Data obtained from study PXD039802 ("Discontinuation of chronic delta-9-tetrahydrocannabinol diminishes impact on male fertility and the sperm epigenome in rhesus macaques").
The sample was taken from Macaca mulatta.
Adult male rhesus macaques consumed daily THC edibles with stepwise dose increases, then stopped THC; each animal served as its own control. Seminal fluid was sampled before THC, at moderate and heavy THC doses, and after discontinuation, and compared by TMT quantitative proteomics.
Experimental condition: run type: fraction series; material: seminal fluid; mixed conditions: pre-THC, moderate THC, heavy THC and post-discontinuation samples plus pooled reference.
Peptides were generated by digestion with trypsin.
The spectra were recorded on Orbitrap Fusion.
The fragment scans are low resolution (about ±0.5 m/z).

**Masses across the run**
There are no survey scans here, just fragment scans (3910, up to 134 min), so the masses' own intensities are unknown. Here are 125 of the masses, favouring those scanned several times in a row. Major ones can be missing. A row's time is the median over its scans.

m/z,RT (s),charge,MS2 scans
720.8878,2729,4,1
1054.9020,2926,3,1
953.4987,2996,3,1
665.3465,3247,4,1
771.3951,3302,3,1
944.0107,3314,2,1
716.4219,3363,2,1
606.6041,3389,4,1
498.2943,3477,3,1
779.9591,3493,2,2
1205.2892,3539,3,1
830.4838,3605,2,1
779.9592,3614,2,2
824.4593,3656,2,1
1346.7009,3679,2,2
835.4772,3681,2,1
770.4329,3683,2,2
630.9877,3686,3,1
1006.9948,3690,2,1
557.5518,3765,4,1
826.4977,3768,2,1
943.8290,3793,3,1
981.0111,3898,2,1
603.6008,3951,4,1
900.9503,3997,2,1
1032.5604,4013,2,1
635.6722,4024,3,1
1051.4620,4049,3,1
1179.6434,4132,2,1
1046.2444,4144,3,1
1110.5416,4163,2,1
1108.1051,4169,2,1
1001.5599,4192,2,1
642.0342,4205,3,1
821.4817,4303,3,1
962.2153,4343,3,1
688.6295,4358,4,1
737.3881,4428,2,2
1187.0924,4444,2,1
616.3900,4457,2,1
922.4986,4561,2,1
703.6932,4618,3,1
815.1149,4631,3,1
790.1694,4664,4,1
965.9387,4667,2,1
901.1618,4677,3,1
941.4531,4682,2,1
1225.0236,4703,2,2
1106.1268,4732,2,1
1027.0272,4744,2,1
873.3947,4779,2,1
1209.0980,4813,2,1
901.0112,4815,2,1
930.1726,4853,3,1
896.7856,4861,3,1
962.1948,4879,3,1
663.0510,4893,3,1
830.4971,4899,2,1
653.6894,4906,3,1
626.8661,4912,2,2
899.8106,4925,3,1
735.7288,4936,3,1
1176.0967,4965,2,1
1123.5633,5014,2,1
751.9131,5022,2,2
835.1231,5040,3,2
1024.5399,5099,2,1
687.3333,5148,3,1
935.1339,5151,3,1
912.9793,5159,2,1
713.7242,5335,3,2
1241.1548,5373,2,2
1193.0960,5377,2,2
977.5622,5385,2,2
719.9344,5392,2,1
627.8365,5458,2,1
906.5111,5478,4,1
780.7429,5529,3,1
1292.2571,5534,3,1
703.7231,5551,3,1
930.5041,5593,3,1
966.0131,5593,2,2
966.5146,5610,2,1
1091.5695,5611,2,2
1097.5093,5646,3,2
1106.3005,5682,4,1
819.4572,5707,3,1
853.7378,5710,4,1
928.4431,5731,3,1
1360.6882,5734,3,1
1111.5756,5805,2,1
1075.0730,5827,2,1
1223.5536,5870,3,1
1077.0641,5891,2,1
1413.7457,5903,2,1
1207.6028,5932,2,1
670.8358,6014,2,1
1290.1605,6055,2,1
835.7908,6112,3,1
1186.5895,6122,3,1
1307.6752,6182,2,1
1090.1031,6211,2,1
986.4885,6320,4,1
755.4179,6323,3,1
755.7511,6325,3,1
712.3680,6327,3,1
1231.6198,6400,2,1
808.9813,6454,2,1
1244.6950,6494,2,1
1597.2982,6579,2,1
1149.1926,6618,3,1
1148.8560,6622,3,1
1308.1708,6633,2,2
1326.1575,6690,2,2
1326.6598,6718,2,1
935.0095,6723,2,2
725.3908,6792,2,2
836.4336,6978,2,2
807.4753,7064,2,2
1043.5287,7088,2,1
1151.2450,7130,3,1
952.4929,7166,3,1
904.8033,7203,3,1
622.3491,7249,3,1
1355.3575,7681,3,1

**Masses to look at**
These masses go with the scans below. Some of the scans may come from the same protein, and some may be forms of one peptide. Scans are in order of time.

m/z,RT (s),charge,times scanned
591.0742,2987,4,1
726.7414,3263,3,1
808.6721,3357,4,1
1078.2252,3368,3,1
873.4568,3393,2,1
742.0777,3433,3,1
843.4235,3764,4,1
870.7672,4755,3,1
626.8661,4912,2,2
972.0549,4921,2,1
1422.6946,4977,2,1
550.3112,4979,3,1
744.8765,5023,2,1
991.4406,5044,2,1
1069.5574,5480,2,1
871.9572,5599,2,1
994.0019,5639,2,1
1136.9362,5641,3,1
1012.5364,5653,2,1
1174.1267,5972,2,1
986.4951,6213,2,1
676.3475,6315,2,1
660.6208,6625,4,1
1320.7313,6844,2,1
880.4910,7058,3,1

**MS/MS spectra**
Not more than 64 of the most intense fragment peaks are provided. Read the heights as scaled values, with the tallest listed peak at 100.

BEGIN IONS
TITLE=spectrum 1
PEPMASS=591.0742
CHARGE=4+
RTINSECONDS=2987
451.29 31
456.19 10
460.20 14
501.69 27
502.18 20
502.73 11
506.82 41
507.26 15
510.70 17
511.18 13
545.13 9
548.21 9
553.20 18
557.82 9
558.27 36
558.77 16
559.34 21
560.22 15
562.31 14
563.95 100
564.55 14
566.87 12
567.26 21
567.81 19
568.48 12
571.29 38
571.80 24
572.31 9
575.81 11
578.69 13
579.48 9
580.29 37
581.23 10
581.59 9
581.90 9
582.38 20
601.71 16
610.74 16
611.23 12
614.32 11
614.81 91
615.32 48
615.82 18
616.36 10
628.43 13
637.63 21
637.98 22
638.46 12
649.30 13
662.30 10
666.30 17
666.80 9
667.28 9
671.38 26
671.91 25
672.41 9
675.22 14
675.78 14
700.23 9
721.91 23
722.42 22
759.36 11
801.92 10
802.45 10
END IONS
Interpretation: [TMTpro]-HADMC[Carbamidomethyl]TLSEK[TMTpro]EK[TMTpro] [0.99]
Assignments:
y1	451.29
y3^2+	506.82
b7-H2O^2+	558.27
y2	580.29
y2 13C	581.23
b3	628.43
b4	759.36

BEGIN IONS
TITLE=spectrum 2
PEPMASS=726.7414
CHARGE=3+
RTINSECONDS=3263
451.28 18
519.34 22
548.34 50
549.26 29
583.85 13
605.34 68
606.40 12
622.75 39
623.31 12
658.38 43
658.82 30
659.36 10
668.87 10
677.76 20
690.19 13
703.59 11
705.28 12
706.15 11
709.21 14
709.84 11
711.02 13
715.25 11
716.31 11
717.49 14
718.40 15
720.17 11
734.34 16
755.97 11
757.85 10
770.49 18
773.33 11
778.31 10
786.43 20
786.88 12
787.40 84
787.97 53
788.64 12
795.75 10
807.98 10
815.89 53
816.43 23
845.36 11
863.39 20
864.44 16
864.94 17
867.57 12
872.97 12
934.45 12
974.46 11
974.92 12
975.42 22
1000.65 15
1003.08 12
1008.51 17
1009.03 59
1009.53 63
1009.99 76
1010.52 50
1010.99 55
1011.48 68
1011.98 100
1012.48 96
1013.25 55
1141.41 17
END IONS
Interpretation: [TMTpro]-K[TMTpro]EAC[Carbamidomethyl]FAEEGPK[TMTpro] [0.99]
Assignments:
y1	451.28
y2	548.34
y3	605.34
y3 13C	606.40
b5^2+	622.75
b6^2+	658.38
y4	734.34
b8^2+	787.40
b9^2+	815.89
y5	863.39
y6	934.45

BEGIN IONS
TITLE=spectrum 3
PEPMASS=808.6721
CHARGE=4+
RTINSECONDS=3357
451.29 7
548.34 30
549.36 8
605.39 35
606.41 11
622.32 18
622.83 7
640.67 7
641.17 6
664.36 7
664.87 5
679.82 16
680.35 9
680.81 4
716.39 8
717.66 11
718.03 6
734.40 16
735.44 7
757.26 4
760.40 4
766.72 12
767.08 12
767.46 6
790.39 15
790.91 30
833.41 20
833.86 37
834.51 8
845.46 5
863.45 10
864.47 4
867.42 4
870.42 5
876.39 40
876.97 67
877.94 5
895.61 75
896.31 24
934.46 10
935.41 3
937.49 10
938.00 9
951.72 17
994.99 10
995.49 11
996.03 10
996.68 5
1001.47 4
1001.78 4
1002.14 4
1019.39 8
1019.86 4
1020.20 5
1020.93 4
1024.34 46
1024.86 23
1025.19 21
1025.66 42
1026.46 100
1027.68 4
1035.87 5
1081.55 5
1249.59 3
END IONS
Compared with scan 2, the neutral mass is about 1053.46 Da heavier. The peaks in common include that scan's y1, y2, y3, y4, y5 and y6.
Interpretation: [TMTpro]-C[Carbamidomethyl]C[Carbamidomethyl]K[TMTpro]ADDK[TMTpro]EAC[Carbamidomethyl]FAEEGPK[TMTpro] [0.99]
Assignments:
y1	451.29
y2	548.34
y2 13C	549.36
y3	605.39
y3 13C	606.41
b5^2+	622.32
b6^2+	679.82
y4-H2O	716.39
y4	734.40
y4 13C	735.44
b11^3+	767.08
b12^3+	790.39
b13^3+	833.86
y5-H2O	845.46
y5	863.45
y5 13C	864.47
b14^3+	876.39
b15^3+	895.61
b7^2+	896.31
y6	934.46
y6 13C	935.41
y11^2+	937.49
b8-H2O^2+	951.72
y12^2+	995.49
y7	1081.55
b13^2+	1249.59

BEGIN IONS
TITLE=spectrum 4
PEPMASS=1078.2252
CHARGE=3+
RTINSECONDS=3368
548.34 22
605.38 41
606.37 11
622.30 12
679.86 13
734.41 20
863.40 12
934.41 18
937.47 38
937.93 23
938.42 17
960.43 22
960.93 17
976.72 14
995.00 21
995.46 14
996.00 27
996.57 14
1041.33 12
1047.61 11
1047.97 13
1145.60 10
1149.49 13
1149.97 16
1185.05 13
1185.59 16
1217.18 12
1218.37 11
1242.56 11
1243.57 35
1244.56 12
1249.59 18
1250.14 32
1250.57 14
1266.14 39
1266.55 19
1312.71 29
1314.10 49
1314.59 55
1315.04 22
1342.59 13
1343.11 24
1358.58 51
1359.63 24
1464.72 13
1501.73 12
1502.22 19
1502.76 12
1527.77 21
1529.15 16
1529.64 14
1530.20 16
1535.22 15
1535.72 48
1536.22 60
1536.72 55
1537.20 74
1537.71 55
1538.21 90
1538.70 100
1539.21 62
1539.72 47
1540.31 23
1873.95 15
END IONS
Interpretation: [TMTpro]-C[Carbamidomethyl]C[Carbamidomethyl]K[TMTpro]ADDK[TMTpro]EAC[Carbamidomethyl]FAEEGPK[TMTpro] selected as M+1 [0.99]
Assignments:
y2	548.34
y3	605.38
y3 13C	606.37
b5^2+	622.30
b6^2+	679.86
y4	734.41
y5	863.40
y6	934.41
y11^2+	937.47
b8^2+	960.43
y12^2+	995.00
b9^2+	996.00
b11^2+	1149.97
b12^2+	1185.59
b5	1243.57
b5 13C	1244.56
b13^2+	1249.59
y9	1312.71
b14^2+	1314.59
b15^2+	1343.11
b6	1358.58
b6 13C	1359.63
y11	1873.95

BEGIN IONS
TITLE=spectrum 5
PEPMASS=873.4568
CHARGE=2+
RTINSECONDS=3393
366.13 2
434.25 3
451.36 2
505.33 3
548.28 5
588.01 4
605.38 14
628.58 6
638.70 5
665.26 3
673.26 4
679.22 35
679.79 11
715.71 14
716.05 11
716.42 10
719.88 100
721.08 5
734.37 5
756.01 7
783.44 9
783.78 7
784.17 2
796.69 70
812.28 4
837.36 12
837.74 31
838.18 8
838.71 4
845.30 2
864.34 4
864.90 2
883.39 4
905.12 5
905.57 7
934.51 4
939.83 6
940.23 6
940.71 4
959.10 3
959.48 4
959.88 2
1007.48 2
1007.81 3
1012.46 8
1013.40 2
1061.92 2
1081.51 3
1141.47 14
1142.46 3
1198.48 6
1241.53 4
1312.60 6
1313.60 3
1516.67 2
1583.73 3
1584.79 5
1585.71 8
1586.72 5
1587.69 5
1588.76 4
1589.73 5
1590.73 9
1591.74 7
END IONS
Against scan 2, this peptide measures about 432.30 Da lighter. The peaks in common include scan 2's y1, y2, y3, y4 and y6.
Interpretation: [TMTpro]-EAC[Carbamidomethyl]FAEEGPK[TMTpro] [0.90]
Assignments:
y1	451.36
b2	505.33
y2	548.28
y3	605.38
b3	665.26
y4-H2O	716.42
y4	734.37
b4	812.28
b5	883.39
y6	934.51
b6	1012.46
b6 13C	1013.40
y7	1081.51
b7	1141.47
b7 13C	1142.46
b8	1198.48
y8	1241.53
y9	1312.60
y9 13C	1313.60

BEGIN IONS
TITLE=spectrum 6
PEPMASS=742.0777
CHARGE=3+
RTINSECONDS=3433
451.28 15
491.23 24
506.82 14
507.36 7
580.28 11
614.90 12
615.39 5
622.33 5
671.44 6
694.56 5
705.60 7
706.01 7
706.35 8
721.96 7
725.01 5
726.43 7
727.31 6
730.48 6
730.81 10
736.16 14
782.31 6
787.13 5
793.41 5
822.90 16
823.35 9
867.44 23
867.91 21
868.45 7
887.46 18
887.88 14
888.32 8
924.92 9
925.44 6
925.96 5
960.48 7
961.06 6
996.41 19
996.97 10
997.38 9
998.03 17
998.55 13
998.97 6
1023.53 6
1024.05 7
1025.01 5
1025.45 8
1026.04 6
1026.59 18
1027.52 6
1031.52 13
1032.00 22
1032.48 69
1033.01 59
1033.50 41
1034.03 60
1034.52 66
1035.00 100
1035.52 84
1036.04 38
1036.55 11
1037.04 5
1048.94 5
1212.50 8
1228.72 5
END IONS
Against scan 1, this peptide measures about 137.06 Da lighter. Recurring here: scan 1's y1, y2 and y3^2+. Shifted by that mass: scan 1's b3 to 491.23 (b2 here), b4 to 622.33 (b3 here).
Interpretation: [TMTpro]-ADMC[Carbamidomethyl]TLSEK[TMTpro]EK[TMTpro] [0.99]
Assignments:
y1	451.28
b2	491.23
y3^2+	506.82
y2	580.28
y5^2+	614.90
b3	622.33
y6^2+	671.44
y7^2+	721.96
precursor-H2O^3+	736.16
b4	782.31
b9^2+	822.90
y9^2+	867.44
b10^2+	887.46
y10^2+	924.92
b6	996.41
b8	1212.50
y5	1228.72

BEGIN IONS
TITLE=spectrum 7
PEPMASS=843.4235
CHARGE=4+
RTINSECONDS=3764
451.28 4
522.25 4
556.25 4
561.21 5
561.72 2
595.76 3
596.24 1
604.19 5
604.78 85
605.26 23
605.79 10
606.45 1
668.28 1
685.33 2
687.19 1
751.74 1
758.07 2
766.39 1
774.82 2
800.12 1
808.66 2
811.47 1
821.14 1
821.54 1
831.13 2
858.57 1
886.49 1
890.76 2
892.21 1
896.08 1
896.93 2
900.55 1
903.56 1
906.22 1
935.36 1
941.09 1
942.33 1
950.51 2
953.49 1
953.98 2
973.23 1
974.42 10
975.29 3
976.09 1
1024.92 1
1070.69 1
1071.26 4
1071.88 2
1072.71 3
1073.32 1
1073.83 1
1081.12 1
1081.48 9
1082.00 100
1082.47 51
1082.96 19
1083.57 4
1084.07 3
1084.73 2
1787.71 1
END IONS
Interpretation: [TMTpro]-AYEATLEK[TMTpro]C[Carbamidomethyl]C[Carbamidomethyl]AAADPHEC[Carbamidomethyl]YAK[TMTpro] [0.99]
Assignments:
y1	451.28
y2	522.25
y6^2+	556.25
y7-H2O^2+	595.76
y7^2+	604.78
y3	685.33
y5	974.42
y5 13C	975.29
b14^2+	1082.00
b7	1082.47

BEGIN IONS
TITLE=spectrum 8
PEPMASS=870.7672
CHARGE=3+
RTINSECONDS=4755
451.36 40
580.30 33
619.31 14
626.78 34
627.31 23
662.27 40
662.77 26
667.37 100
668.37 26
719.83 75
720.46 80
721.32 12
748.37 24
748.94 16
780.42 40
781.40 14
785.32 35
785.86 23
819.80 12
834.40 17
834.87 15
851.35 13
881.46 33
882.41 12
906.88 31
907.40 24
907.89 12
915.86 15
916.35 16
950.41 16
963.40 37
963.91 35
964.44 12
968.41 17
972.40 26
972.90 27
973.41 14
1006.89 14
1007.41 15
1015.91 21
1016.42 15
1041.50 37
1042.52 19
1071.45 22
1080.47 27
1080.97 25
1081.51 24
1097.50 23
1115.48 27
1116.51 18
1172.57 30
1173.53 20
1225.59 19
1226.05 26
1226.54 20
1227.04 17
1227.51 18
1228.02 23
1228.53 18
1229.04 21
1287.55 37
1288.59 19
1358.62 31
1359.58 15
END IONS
Interpretation: [TMTpro]-NAETFTFHADMC[Carbamidomethyl]TLSEK[TMTpro] [0.99]
Assignments:
y1	451.36
y2	580.30
b3	619.31
b8^2+	626.78
b9^2+	662.27
y3	667.37
y3 13C	668.37
b10^2+	719.83
y10^2+	748.37
y4	780.42
y4 13C	781.40
b11^2+	785.32
y5	881.46
y5 13C	882.41
b13-H2O^2+	906.88
b13^2+	916.35
b6-H2O	950.41
b14-H2O^2+	963.40
b6	968.41
b14^2+	972.90
b15-H2O^2+	1006.89
b15^2+	1015.91
y6	1041.50
y6 13C	1042.52
b16-H2O^2+	1071.45
b16^2+	1080.47
b7-H2O	1097.50
b7	1115.48
b7 13C	1116.51
y7	1172.57
y7 13C	1173.53
y8	1287.55
y8 13C	1288.59
y9	1358.62
y9 13C	1359.58

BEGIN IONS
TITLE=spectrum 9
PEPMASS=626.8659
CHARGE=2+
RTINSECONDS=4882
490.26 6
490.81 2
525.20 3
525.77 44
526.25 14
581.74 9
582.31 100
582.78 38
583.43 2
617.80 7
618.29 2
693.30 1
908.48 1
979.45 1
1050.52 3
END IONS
Interpretation: [TMTpro]-FVAASQAALA [0.90]
Assignments:
precursor-H2O^2+	617.80
b4	693.30
b6	908.48
b7	979.45
b8	1050.52

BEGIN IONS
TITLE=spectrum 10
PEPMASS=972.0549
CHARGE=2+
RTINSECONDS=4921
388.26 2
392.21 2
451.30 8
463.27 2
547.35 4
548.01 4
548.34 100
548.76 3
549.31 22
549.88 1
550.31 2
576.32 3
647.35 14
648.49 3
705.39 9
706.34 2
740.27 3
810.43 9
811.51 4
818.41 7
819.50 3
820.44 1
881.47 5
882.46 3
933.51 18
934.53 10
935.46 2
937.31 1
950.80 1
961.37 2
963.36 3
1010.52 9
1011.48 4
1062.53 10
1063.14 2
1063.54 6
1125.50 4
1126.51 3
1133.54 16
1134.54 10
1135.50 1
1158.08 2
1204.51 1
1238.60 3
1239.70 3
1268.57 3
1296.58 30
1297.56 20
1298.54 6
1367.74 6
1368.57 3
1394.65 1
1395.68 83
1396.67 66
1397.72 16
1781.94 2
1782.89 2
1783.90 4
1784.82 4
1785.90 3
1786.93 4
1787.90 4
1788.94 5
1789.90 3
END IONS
Interpretation: [TMTpro]-SALELDEAYVPK[TMTpro] [0.99]
Assignments:
b1	392.21
y1	451.30
b2	463.27
y2 or a3	548.34
b3	576.32
y3	647.35
y3 13C	648.49
b4	705.39
b4 13C	706.34
y4	810.43
y4 13C	811.51
b5	818.41
b5 13C	819.50
y5	881.47
y5 13C	882.46
b6	933.51
b6 13C	934.53
y6	1010.52
y6 13C	1011.48
b7	1062.53
y7	1125.50
y7 13C	1126.51
b8	1133.54
b8 13C	1134.54
y8	1238.60
y8 13C	1239.70
a9	1268.57
b9	1296.58
b9 13C	1297.56
b10	1395.68
b10 13C	1396.67

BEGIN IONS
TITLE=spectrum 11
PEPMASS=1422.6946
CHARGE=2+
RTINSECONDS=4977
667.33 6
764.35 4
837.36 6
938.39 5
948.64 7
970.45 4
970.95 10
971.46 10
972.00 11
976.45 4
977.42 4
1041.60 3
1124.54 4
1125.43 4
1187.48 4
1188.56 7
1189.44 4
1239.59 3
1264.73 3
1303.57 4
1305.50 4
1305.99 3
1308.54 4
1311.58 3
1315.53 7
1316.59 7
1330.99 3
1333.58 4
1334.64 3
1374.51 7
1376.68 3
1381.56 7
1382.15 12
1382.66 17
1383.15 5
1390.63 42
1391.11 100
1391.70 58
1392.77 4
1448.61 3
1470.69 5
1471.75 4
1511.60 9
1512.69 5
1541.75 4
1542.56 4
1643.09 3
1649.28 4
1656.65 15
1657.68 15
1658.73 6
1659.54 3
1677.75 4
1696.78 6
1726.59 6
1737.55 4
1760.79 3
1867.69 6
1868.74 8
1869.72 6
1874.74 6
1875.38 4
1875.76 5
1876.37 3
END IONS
Interpretation: [TMTpro]-AFNAETFTFHADM[Oxidation]C[Carbamidomethyl]TLSEK[TMTpro] [0.90]
Assignments:
y3	667.33
b5	837.36
b6	938.39
y6	1041.60
y7	1188.56
y7 13C	1189.44
y8	1303.57
b9-H2O	1315.53
b9	1333.58
b9 13C	1334.64
y9	1374.51
b10	1470.69
b10 13C	1471.75
y10	1511.60
y10 13C	1512.69
b11	1541.75
b11 13C	1542.56
b12	1656.65
b12 13C	1657.68

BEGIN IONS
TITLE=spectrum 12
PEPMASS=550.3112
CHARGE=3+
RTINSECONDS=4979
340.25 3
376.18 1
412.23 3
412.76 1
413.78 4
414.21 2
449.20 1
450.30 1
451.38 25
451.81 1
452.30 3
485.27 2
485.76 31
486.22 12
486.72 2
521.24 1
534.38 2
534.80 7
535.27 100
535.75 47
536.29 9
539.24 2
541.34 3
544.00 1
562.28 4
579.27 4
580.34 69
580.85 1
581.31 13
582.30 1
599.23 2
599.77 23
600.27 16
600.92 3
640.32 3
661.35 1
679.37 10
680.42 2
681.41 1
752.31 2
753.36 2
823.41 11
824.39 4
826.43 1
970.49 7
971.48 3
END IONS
Interpretation: [TMTpro]-DNFAAFVEK[TMTpro] [0.99]
Assignments:
y3^2+	340.25
b5^2+	412.23
y4^2+	413.78
y1	451.38
b6^2+	485.76
b2	534.38
b7^2+	535.27
y2-H2O	562.28
y2	580.34
b8^2+	599.77
y3	679.37
y3 13C	680.42
b4	752.31
b5	823.41
b5 13C	824.39
b6	970.49
b6 13C	971.48

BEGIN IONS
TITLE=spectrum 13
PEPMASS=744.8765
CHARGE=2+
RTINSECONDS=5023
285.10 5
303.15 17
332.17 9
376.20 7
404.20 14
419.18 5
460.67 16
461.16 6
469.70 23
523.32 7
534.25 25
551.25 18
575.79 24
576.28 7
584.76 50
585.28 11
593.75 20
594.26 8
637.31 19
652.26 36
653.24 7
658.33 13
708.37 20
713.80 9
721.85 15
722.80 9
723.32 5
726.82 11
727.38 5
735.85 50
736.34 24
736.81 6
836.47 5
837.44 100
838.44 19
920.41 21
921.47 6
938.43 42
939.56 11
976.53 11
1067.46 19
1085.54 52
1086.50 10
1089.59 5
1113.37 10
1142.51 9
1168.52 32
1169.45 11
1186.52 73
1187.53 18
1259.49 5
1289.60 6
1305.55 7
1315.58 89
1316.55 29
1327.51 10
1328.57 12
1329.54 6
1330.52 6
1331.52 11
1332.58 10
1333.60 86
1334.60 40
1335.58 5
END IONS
Relative to scan 11, this peptide measures about 1355.64 Da lighter. Shared peaks include that scan's b5, b6 and b9.
Interpretation: [TMTpro]-AFNAETFTFH [0.99]
Assignments:
y2-H2O	285.10
y2	303.15
b1	376.20
y3	404.20
b2	523.32
y4-NH3	534.25
y4	551.25
b3	637.31
y5	652.26
y5 13C	653.24
b4	708.37
precursor-H2O^2+	735.85
b5	837.44
b5 13C	838.44
b6-H2O	920.41
b6	938.43
b6 13C	939.56
b7-H2O	1067.46
b7	1085.54
b7 13C	1086.50
y9	1113.37
b8-H2O	1168.52
b8-H2O 13C	1169.45
b8	1186.52
b8 13C	1187.53
a9	1305.55
b9-H2O	1315.58
b9-H2O 13C	1316.55
b9	1333.60
b9 13C	1334.60

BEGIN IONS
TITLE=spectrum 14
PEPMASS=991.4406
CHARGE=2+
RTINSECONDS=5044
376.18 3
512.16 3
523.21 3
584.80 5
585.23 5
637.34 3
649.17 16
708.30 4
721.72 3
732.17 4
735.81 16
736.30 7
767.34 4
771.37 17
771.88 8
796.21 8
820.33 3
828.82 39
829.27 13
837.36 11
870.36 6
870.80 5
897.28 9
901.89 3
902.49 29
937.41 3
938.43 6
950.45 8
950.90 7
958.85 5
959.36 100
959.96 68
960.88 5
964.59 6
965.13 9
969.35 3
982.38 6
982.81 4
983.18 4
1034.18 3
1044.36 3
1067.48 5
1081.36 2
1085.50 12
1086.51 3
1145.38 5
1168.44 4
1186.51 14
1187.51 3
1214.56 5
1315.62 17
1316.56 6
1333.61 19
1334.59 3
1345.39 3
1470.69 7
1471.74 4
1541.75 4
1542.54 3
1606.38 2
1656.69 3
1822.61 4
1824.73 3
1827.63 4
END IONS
Against scan 11, this peptide measures about 862.51 Da lighter. Shared peaks include that scan's b5, b6, b9, b10, b11 and b12. Moved by the same mass: that scan's y9 to 512.16 (y4 here), y10 to 649.17 (y5 here).
Interpretation: [TMTpro]-AFNAETFTFHADM[Oxidation]C[Carbamidomethyl] [0.99]
Assignments:
b1	376.18
y4	512.16
b2	523.21
b3	637.34
y5	649.17
b4	708.30
b10^2+	735.81
b11^2+	771.37
y6	796.21
b5-NH3	820.33
b12^2+	828.82
b5	837.36
y7	897.28
b13^2+	902.49
b6	938.43
precursor-H2O^2+	982.38
y8	1044.36
b7-H2O	1067.48
b7	1085.50
b7 13C	1086.51
y9	1145.38
b8-H2O	1168.44
b8	1186.51
b8 13C	1187.51
b9-H2O	1315.62
b9	1333.61
b9 13C	1334.59
y11	1345.39
b10	1470.69
b10 13C	1471.74
b11	1541.75
b12	1656.69

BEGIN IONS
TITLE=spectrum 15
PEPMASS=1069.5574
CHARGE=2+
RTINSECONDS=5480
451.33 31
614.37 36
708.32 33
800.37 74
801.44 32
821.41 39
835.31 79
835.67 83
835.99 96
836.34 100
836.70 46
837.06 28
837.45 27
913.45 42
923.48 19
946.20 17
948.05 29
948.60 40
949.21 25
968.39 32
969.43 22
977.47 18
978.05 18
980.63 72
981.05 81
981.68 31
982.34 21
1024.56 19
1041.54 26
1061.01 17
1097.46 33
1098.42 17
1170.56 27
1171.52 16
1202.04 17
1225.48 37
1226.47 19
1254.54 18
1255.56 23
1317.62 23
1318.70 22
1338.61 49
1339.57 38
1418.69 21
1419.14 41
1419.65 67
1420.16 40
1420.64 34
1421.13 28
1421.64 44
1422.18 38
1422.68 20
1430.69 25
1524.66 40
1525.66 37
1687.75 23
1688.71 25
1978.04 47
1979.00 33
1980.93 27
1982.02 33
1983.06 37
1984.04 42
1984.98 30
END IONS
Interpretation: [TMTpro]-NC[Carbamidomethyl]ELFEQLGEYK[TMTpro] [0.99]
Assignments:
y1	451.33
y2	614.37
b3	708.32
y4	800.37
y4 13C	801.44
b4	821.41
y5	913.45
b5	968.39
b5 13C	969.43
y6-NH3	1024.56
y6	1041.54
b6	1097.46
b6 13C	1098.42
y7	1170.56
y7 13C	1171.52
b7	1225.48
b7 13C	1226.47
y8	1317.62
y8 13C	1318.70
b8	1338.61
b8 13C	1339.57
y9	1430.69
b10	1524.66
b10 13C	1525.66
b11	1687.75
b11 13C	1688.71

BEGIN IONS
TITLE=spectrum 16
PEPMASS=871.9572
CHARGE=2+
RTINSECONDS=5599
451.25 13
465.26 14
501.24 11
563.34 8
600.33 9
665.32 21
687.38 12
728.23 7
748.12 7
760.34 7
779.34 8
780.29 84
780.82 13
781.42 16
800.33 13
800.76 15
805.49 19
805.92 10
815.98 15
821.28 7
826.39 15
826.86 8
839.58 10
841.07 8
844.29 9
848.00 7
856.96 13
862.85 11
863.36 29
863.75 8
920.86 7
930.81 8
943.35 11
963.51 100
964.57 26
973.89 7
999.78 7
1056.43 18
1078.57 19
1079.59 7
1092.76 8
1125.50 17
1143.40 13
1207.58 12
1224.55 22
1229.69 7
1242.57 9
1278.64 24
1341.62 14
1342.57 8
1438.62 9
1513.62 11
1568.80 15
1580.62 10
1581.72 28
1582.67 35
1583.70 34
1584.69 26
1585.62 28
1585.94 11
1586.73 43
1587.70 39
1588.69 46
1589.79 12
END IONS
Interpretation: [TMTpro]-C[Carbamidomethyl]AEDYLSVVLNR [0.99]
Assignments:
b1	465.26
y4	501.24
y5	600.33
b3	665.32
y6	687.38
b4	780.29
y7	800.33
precursor-H2O^2+	862.85
b5	943.35
y8	963.51
y8 13C	964.57
b6	1056.43
y9	1078.57
y9 13C	1079.59
b7-H2O	1125.50
b7	1143.40
y10	1207.58
b8-H2O	1224.55
b8	1242.57
y11	1278.64
b9	1341.62
b9 13C	1342.57
b11	1568.80

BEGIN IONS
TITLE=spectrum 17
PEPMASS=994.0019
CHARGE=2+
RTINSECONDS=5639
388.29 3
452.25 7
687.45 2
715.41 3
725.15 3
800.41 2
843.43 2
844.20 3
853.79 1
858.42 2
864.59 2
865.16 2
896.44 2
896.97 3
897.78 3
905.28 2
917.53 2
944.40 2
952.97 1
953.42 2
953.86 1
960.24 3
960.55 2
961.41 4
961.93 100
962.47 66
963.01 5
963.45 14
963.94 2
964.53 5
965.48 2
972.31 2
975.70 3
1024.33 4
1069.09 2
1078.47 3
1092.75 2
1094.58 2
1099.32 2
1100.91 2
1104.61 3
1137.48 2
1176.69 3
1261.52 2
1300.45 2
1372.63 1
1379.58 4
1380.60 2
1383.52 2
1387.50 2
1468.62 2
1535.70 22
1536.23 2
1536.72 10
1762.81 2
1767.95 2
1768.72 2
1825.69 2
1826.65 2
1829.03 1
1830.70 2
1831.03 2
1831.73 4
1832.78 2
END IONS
Compared with scan 16, this peptide measures about 244.09 Da heavier. Recurring here: scan 16's y7, y8 and y9. Shifted by that mass: scan 16's b4 to 1024.33 (b6 here), b6 to 1300.45 (b8 here), b7 to 1387.50 (b9 here).
Interpretation: [TMTpro]-M[Oxidation]PC[Carbamidomethyl]AEDYLSVVLNR [0.90]
Assignments:
b1	452.25
y7	800.41
y8	963.45
b6	1024.33
y9	1078.47
b8	1300.45
b9	1387.50
b10-H2O	1468.62
y13	1535.70

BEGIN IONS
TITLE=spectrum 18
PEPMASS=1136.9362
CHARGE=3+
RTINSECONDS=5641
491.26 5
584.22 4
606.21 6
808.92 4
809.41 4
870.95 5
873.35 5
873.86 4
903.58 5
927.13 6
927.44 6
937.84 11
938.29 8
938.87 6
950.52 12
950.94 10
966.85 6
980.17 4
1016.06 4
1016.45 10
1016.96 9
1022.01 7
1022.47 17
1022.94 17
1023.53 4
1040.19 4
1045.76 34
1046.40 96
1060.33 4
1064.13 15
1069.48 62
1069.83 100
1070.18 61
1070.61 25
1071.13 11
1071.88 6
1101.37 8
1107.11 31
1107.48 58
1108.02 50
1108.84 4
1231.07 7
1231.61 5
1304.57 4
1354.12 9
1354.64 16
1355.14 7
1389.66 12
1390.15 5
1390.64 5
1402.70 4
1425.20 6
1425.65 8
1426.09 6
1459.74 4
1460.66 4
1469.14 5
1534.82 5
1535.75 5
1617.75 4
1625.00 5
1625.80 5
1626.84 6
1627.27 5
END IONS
Interpretation: [TMTpro]-ADDK[TMTpro]EAC[Carbamidomethyl]FAEEGPK[TMTpro]FVAASQAALA [0.90]
Assignments:
b2	491.26
b3	606.21
b9^2+	808.92
b11^2+	937.84
b18^3+	950.52
b20^3+	1022.47
b22^3+	1069.83
b23^3+	1107.48
b14^2+	1231.07
b16^2+	1354.64
b17^2+	1389.66
b18^2+	1425.65
y13	1534.82
y13 13C	1535.75

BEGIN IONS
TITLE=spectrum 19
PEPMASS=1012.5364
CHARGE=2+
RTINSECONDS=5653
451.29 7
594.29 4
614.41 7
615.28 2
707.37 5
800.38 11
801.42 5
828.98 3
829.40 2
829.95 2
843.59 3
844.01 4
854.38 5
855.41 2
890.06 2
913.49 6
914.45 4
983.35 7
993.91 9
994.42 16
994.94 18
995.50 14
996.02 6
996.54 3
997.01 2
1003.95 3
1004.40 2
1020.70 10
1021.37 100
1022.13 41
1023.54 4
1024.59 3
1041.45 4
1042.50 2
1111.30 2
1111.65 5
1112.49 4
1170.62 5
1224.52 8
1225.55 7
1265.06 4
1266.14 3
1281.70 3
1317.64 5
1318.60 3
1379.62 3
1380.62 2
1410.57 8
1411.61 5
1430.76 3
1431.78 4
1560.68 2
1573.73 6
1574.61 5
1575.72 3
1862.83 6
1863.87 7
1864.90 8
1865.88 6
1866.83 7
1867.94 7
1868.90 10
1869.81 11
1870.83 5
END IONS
Compared with scan 15, the neutral mass is about 114.04 Da lighter. Recurring here: that scan's y1, y2, y4, y5, y6, y7, y8 and y9. Moved by the same mass: that scan's b3 to 594.29 (b2 here), b4 to 707.37 (b3 here), b5 to 854.38 (b4 here), b6 to 983.35 (b5 here), b8 to 1224.52 (b7 here).
Interpretation: [TMTpro]-C[Carbamidomethyl]ELFEQLGEYK[TMTpro] [0.99]
Assignments:
y1	451.29
b2	594.29
y2	614.41
y2 13C	615.28
b3	707.37
y4	800.38
y4 13C	801.42
b4	854.38
b4 13C	855.41
y5	913.49
y5 13C	914.45
b5	983.35
y6-H2O	1023.54
y6	1041.45
y6 13C	1042.50
y7	1170.62
b7	1224.52
b7 13C	1225.55
b8	1281.70
y8	1317.64
y8 13C	1318.60
b9	1410.57
b9 13C	1411.61
y9	1430.76
b10	1573.73
b10 13C	1574.61

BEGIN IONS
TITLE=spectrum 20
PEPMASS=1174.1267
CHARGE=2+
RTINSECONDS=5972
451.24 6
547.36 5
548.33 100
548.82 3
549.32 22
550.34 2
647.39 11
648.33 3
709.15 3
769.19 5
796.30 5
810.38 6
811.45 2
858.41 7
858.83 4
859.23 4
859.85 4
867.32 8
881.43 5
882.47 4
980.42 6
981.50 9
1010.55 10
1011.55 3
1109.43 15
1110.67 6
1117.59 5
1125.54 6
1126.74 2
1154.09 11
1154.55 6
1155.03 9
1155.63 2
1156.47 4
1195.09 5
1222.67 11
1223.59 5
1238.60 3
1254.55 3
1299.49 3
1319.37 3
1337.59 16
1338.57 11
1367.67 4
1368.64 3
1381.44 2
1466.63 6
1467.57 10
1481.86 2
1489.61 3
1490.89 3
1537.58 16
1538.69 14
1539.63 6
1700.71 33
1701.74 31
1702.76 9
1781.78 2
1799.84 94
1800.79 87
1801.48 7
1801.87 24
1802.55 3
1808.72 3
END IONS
Relative to scan 10, the neutral mass is about 404.14 Da heavier. Shared peaks include that scan's y1, y3, y4, y5, y6, y7 and y8. Shifted by that mass: scan 10's b1 to 796.30 (b4 here), b2 to 867.32 (b5 here), b3 to 980.42 (b6 here), b4 to 1109.43 (b7 here), b5 to 1222.67 (b8 here).
Interpretation: [TMTpro]-PC[Carbamidomethyl]FSALELDEAYVPK[TMTpro] [0.99]
Assignments:
y1	451.24
y2	548.33
y3	647.39
y3 13C	648.33
b3	709.15
b4	796.30
y4	810.38
y4 13C	811.45
b5	867.32
y5	881.43
y5 13C	882.47
b6	980.42
y6	1010.55
y6 13C	1011.55
b7	1109.43
y7	1125.54
b8	1222.67
b8 13C	1223.59
y8	1238.60
b9	1337.59
b9 13C	1338.57
y9	1367.67
y9 13C	1368.64
b10	1466.63
b11	1537.58
b11 13C	1538.69
b12	1700.71
b12 13C	1701.74
b13-H2O	1781.78
b13	1799.84
b13 13C	1800.79

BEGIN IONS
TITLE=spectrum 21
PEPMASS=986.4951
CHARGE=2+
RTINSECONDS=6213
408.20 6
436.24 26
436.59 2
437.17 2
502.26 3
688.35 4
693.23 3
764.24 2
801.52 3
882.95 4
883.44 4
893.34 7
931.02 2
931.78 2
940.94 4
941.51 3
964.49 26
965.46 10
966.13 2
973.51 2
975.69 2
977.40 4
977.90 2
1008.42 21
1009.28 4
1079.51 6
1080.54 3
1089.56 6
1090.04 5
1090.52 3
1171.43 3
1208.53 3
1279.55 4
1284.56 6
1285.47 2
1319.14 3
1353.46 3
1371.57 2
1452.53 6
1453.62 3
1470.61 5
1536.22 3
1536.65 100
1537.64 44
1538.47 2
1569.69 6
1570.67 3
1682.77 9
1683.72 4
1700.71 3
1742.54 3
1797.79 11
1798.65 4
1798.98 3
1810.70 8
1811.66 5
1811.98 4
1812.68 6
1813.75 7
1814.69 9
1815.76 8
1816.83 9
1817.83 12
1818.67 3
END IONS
Interpretation: [TMTpro]-MPC[Carbamidomethyl]AEDYLSVVLN[Deamidated]R [0.95]
Assignments:
a1	408.20
b1	436.24
y4	502.26
y6	688.35
b3	693.23
b4	764.24
y7	801.52
b5	893.34
y8	964.49
y8 13C	965.46
precursor-H2O^2+	977.40
b6	1008.42
b6 13C	1009.28
y9	1079.51
y9 13C	1080.54
b7	1171.43
y10	1208.53
y11	1279.55
b8	1284.56
b8 13C	1285.47
b9-H2O	1353.46
b9	1371.57
b10-H2O	1452.53
b10	1470.61
y13	1536.65
y13 13C	1537.64
b11	1569.69
b11 13C	1570.67
b12	1682.77
b12 13C	1683.72
b13	1797.79
b13 13C	1798.65

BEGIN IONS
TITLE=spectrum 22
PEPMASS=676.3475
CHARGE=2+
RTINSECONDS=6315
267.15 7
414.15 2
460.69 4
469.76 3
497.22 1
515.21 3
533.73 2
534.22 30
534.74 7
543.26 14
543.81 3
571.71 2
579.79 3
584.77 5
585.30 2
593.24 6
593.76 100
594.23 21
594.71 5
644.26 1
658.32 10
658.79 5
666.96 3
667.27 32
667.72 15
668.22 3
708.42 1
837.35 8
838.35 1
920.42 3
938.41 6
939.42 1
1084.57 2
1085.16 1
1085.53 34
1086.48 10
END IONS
Against scan 13, the neutral mass is about 137.06 Da lighter. Shared peaks include scan 13's b4, b5, b6 and b7. Shifted by that mass: that scan's y3 to 267.15 (y2 here), y4 to 414.15 (y3 here), y5 to 515.21 (y4 here).
Interpretation: [TMTpro]-AFNAETFTF [0.99]
Assignments:
y2	267.15
y3	414.15
y4-H2O	497.22
y4	515.21
precursor-H2O^2+	667.27
b4	708.42
b5	837.35
b5 13C	838.35
b6-H2O	920.42
b6	938.41
b6 13C	939.42
b7	1085.53
b7 13C	1086.48

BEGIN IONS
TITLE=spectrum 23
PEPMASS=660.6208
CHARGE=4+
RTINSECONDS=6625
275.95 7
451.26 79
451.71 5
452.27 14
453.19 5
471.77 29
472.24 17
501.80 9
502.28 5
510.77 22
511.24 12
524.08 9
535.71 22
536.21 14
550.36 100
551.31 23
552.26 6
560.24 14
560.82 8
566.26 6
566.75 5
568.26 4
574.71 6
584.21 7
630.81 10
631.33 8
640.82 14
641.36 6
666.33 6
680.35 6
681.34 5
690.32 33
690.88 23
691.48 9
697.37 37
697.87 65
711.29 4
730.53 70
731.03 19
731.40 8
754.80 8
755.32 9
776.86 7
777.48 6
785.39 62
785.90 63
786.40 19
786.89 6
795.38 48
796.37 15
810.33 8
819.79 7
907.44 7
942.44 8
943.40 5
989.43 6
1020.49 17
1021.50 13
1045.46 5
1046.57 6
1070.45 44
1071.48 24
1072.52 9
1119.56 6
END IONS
Interpretation: [TMTpro]-VFDEFQPLVEEPQNLVK[TMTpro] [0.99]
Assignments:
y1	451.26
b5^2+	471.77
y6^2+	501.80
b6^2+	535.71
y2	550.36
y7^2+	566.26
y8^2+	630.81
b8^2+	640.82
b3	666.33
y9^2+	680.35
b9^2+	690.32
b10^2+	755.32
y4	777.48
y11^2+	785.90
b4	795.38
b4 13C	796.37
b5	942.44
b5 13C	943.40
b6	1070.45
b6 13C	1071.48

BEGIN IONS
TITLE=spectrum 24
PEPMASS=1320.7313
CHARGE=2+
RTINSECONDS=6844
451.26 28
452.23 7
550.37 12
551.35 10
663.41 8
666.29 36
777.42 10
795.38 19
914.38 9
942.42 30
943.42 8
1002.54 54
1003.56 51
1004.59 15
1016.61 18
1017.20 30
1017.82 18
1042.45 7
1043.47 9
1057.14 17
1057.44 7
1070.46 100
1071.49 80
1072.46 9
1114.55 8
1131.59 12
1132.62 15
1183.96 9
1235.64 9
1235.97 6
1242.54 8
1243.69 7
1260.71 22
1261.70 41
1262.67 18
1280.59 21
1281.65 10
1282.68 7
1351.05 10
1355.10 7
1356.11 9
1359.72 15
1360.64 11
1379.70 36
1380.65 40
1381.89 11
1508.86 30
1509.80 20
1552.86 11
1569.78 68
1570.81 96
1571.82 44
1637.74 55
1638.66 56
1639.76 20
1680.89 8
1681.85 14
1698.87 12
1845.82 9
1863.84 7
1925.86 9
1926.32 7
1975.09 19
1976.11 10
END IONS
Against scan 23, this peptide measures about 0.99 Da heavier. The peaks in common include scan 23's b3, b4, b5, b6, y1, y2 and y4.
Interpretation: [TMTpro]-VFDEFQPLVEEPQ[Deamidated]NLVK[TMTpro] [0.65]; alternatively [TMTpro]-VFDEFQ[Deamidated]PLVEEPQNLVK[TMTpro] [0.15]; alternatively [TMTpro]-VFDEFQPLVEEPQN[Deamidated]LVK[TMTpro] [0.10]; alternatively [TMTpro]-VFDEFQPLVEEPQNLVK[TMTpro] selected as M+1 [0.05]
Assignments under the best match:
y1	451.26
y1 13C	452.23
y2	550.37
y3	663.41
b3	666.29
y4	777.42
b4	795.38
a5 or y13-H2O^2+	914.38
b5	942.42
b5 13C	943.42
y6	1003.56
y6 13C	1004.59
a6	1042.45
b6	1070.46
b6 13C	1071.49
y7-H2O	1114.55
y7	1132.62
y8	1261.70
y8 13C	1262.67
b8	1280.59
b8 13C	1281.65
b9	1379.70
b10	1508.86
b10 13C	1509.80
y11-H2O	1552.86
y11	1570.81
y11 13C	1571.82
b11	1637.74
b11 13C	1638.66
y12-H2O	1680.89
y12-NH3	1681.85
y12	1698.87
b13-H2O or y13	1845.82
b13	1863.84
y14	1975.09
y14 13C	1976.11

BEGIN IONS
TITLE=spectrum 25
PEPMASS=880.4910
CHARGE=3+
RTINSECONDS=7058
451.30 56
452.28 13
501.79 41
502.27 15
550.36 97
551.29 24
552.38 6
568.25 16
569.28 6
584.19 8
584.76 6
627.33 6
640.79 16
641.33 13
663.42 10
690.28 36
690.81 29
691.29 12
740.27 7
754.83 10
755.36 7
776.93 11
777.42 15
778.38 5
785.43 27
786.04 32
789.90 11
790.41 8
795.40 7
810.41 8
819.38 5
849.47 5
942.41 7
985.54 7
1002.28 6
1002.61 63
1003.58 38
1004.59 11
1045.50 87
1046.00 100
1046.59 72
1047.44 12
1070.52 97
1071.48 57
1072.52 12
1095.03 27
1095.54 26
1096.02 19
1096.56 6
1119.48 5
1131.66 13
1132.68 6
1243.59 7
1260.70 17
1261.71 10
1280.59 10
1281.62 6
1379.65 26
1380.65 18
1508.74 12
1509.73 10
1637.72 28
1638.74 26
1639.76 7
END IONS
Same neutral mass as scan 23, in a different charge state, but 7 min later. Shared peaks include scan 23's b6, b8^2+, b9^2+, b10^2+, y1, y2, y6^2+ and y11^2+.
Interpretation: [TMTpro]-VFDEFQPLVEEPQNLVK[TMTpro] [0.99]
Assignments:
y1	451.30
y1 13C	452.28
y6^2+	501.79
y2	550.36
b8^2+	640.79
y3	663.42
b9^2+	690.28
b10^2+	754.83
y11-NH3^2+ or y11-H2O^2+	776.93
y4 or b4-H2O	777.42
y11^2+	785.43
b4	795.40
b11-H2O^2+	810.41
b11^2+	819.38
y12^2+	849.47
b5	942.41
y6-NH3	985.54
y6	1002.61
y6 13C	1003.58
b15^2+	1046.00
b6	1070.52
b6 13C	1071.48
b16^2+	1095.03
y7	1131.66
y7 13C	1132.68
y8-NH3	1243.59
y8	1260.70
y8 13C	1261.71
b8	1280.59
b8 13C	1281.62
b9	1379.65
b9 13C	1380.65
b10	1508.74
b10 13C	1509.73
b11	1637.72
b11 13C	1638.74

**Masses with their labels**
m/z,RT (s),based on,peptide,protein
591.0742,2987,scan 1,[TMTpro]-HADMC[Carbamidomethyl]TLSEK[TMTpro]EK[TMTpro],ALB
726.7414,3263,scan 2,[TMTpro]-K[TMTpro]EAC[Carbamidomethyl]FAEEGPK[TMTpro],ALB
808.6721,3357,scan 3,[TMTpro]-C[Carbamidomethyl]C[Carbamidomethyl]K[TMTpro]ADDK[TMTpro]EAC[Carbamidomethyl]FAEEGPK[TMTpro],ALB
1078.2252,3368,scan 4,[TMTpro]-C[Carbamidomethyl]C[Carbamidomethyl]K[TMTpro]ADDK[TMTpro]EAC[Carbamidomethyl]FAEEGPK[TMTpro] selected as M+1,ALB
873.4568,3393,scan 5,[TMTpro]-EAC[Carbamidomethyl]FAEEGPK[TMTpro],ALB
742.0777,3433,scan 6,[TMTpro]-ADMC[Carbamidomethyl]TLSEK[TMTpro]EK[TMTpro],ALB
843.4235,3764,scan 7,[TMTpro]-AYEATLEK[TMTpro]C[Carbamidomethyl]C[Carbamidomethyl]AAADPHEC[Carbamidomethyl]YAK[TMTpro],ALB
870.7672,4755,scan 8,[TMTpro]-NAETFTFHADMC[Carbamidomethyl]TLSEK[TMTpro],ALB
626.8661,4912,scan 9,[TMTpro]-FVAASQAALA,ALB
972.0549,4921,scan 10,[TMTpro]-SALELDEAYVPK[TMTpro],ALB
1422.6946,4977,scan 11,[TMTpro]-AFNAETFTFHADM[Oxidation]C[Carbamidomethyl]TLSEK[TMTpro],ALB
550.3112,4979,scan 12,[TMTpro]-DNFAAFVEK[TMTpro],ALB
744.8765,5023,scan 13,[TMTpro]-AFNAETFTFH,ALB
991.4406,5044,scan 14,[TMTpro]-AFNAETFTFHADM[Oxidation]C[Carbamidomethyl],ALB
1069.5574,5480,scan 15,[TMTpro]-NC[Carbamidomethyl]ELFEQLGEYK[TMTpro],ALB
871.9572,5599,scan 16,[TMTpro]-C[Carbamidomethyl]AEDYLSVVLNR,ALB
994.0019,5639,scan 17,[TMTpro]-M[Oxidation]PC[Carbamidomethyl]AEDYLSVVLNR,ALB
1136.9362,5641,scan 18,[TMTpro]-ADDK[TMTpro]EAC[Carbamidomethyl]FAEEGPK[TMTpro]FVAASQAALA,ALB
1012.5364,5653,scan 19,[TMTpro]-C[Carbamidomethyl]ELFEQLGEYK[TMTpro],ALB
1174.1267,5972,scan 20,[TMTpro]-PC[Carbamidomethyl]FSALELDEAYVPK[TMTpro],ALB
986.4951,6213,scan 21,[TMTpro]-MPC[Carbamidomethyl]AEDYLSVVLN[Deamidated]R,ALB
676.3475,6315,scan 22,[TMTpro]-AFNAETFTF,ALB
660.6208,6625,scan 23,[TMTpro]-VFDEFQPLVEEPQNLVK[TMTpro],ALB
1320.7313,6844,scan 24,[TMTpro]-VFDEFQPLVEEPQ[Deamidated]NLVK[TMTpro] (modification uncertain),ALB
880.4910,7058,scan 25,[TMTpro]-VFDEFQPLVEEPQNLVK[TMTpro],ALB

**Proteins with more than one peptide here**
- Scans 1, 2, 3, 4, 5, 6, 7, 8, 9, 10, 11, 12, 13, 14, 15, 16, 17, 18, 19, 20, 21, 22, 23, 24 and 25: 21 peptides of Albumin (ALB, Q28522). These scans cover residues 368-405, 407-418, 462-475, 502-537 and 565-600 of its 600 residues.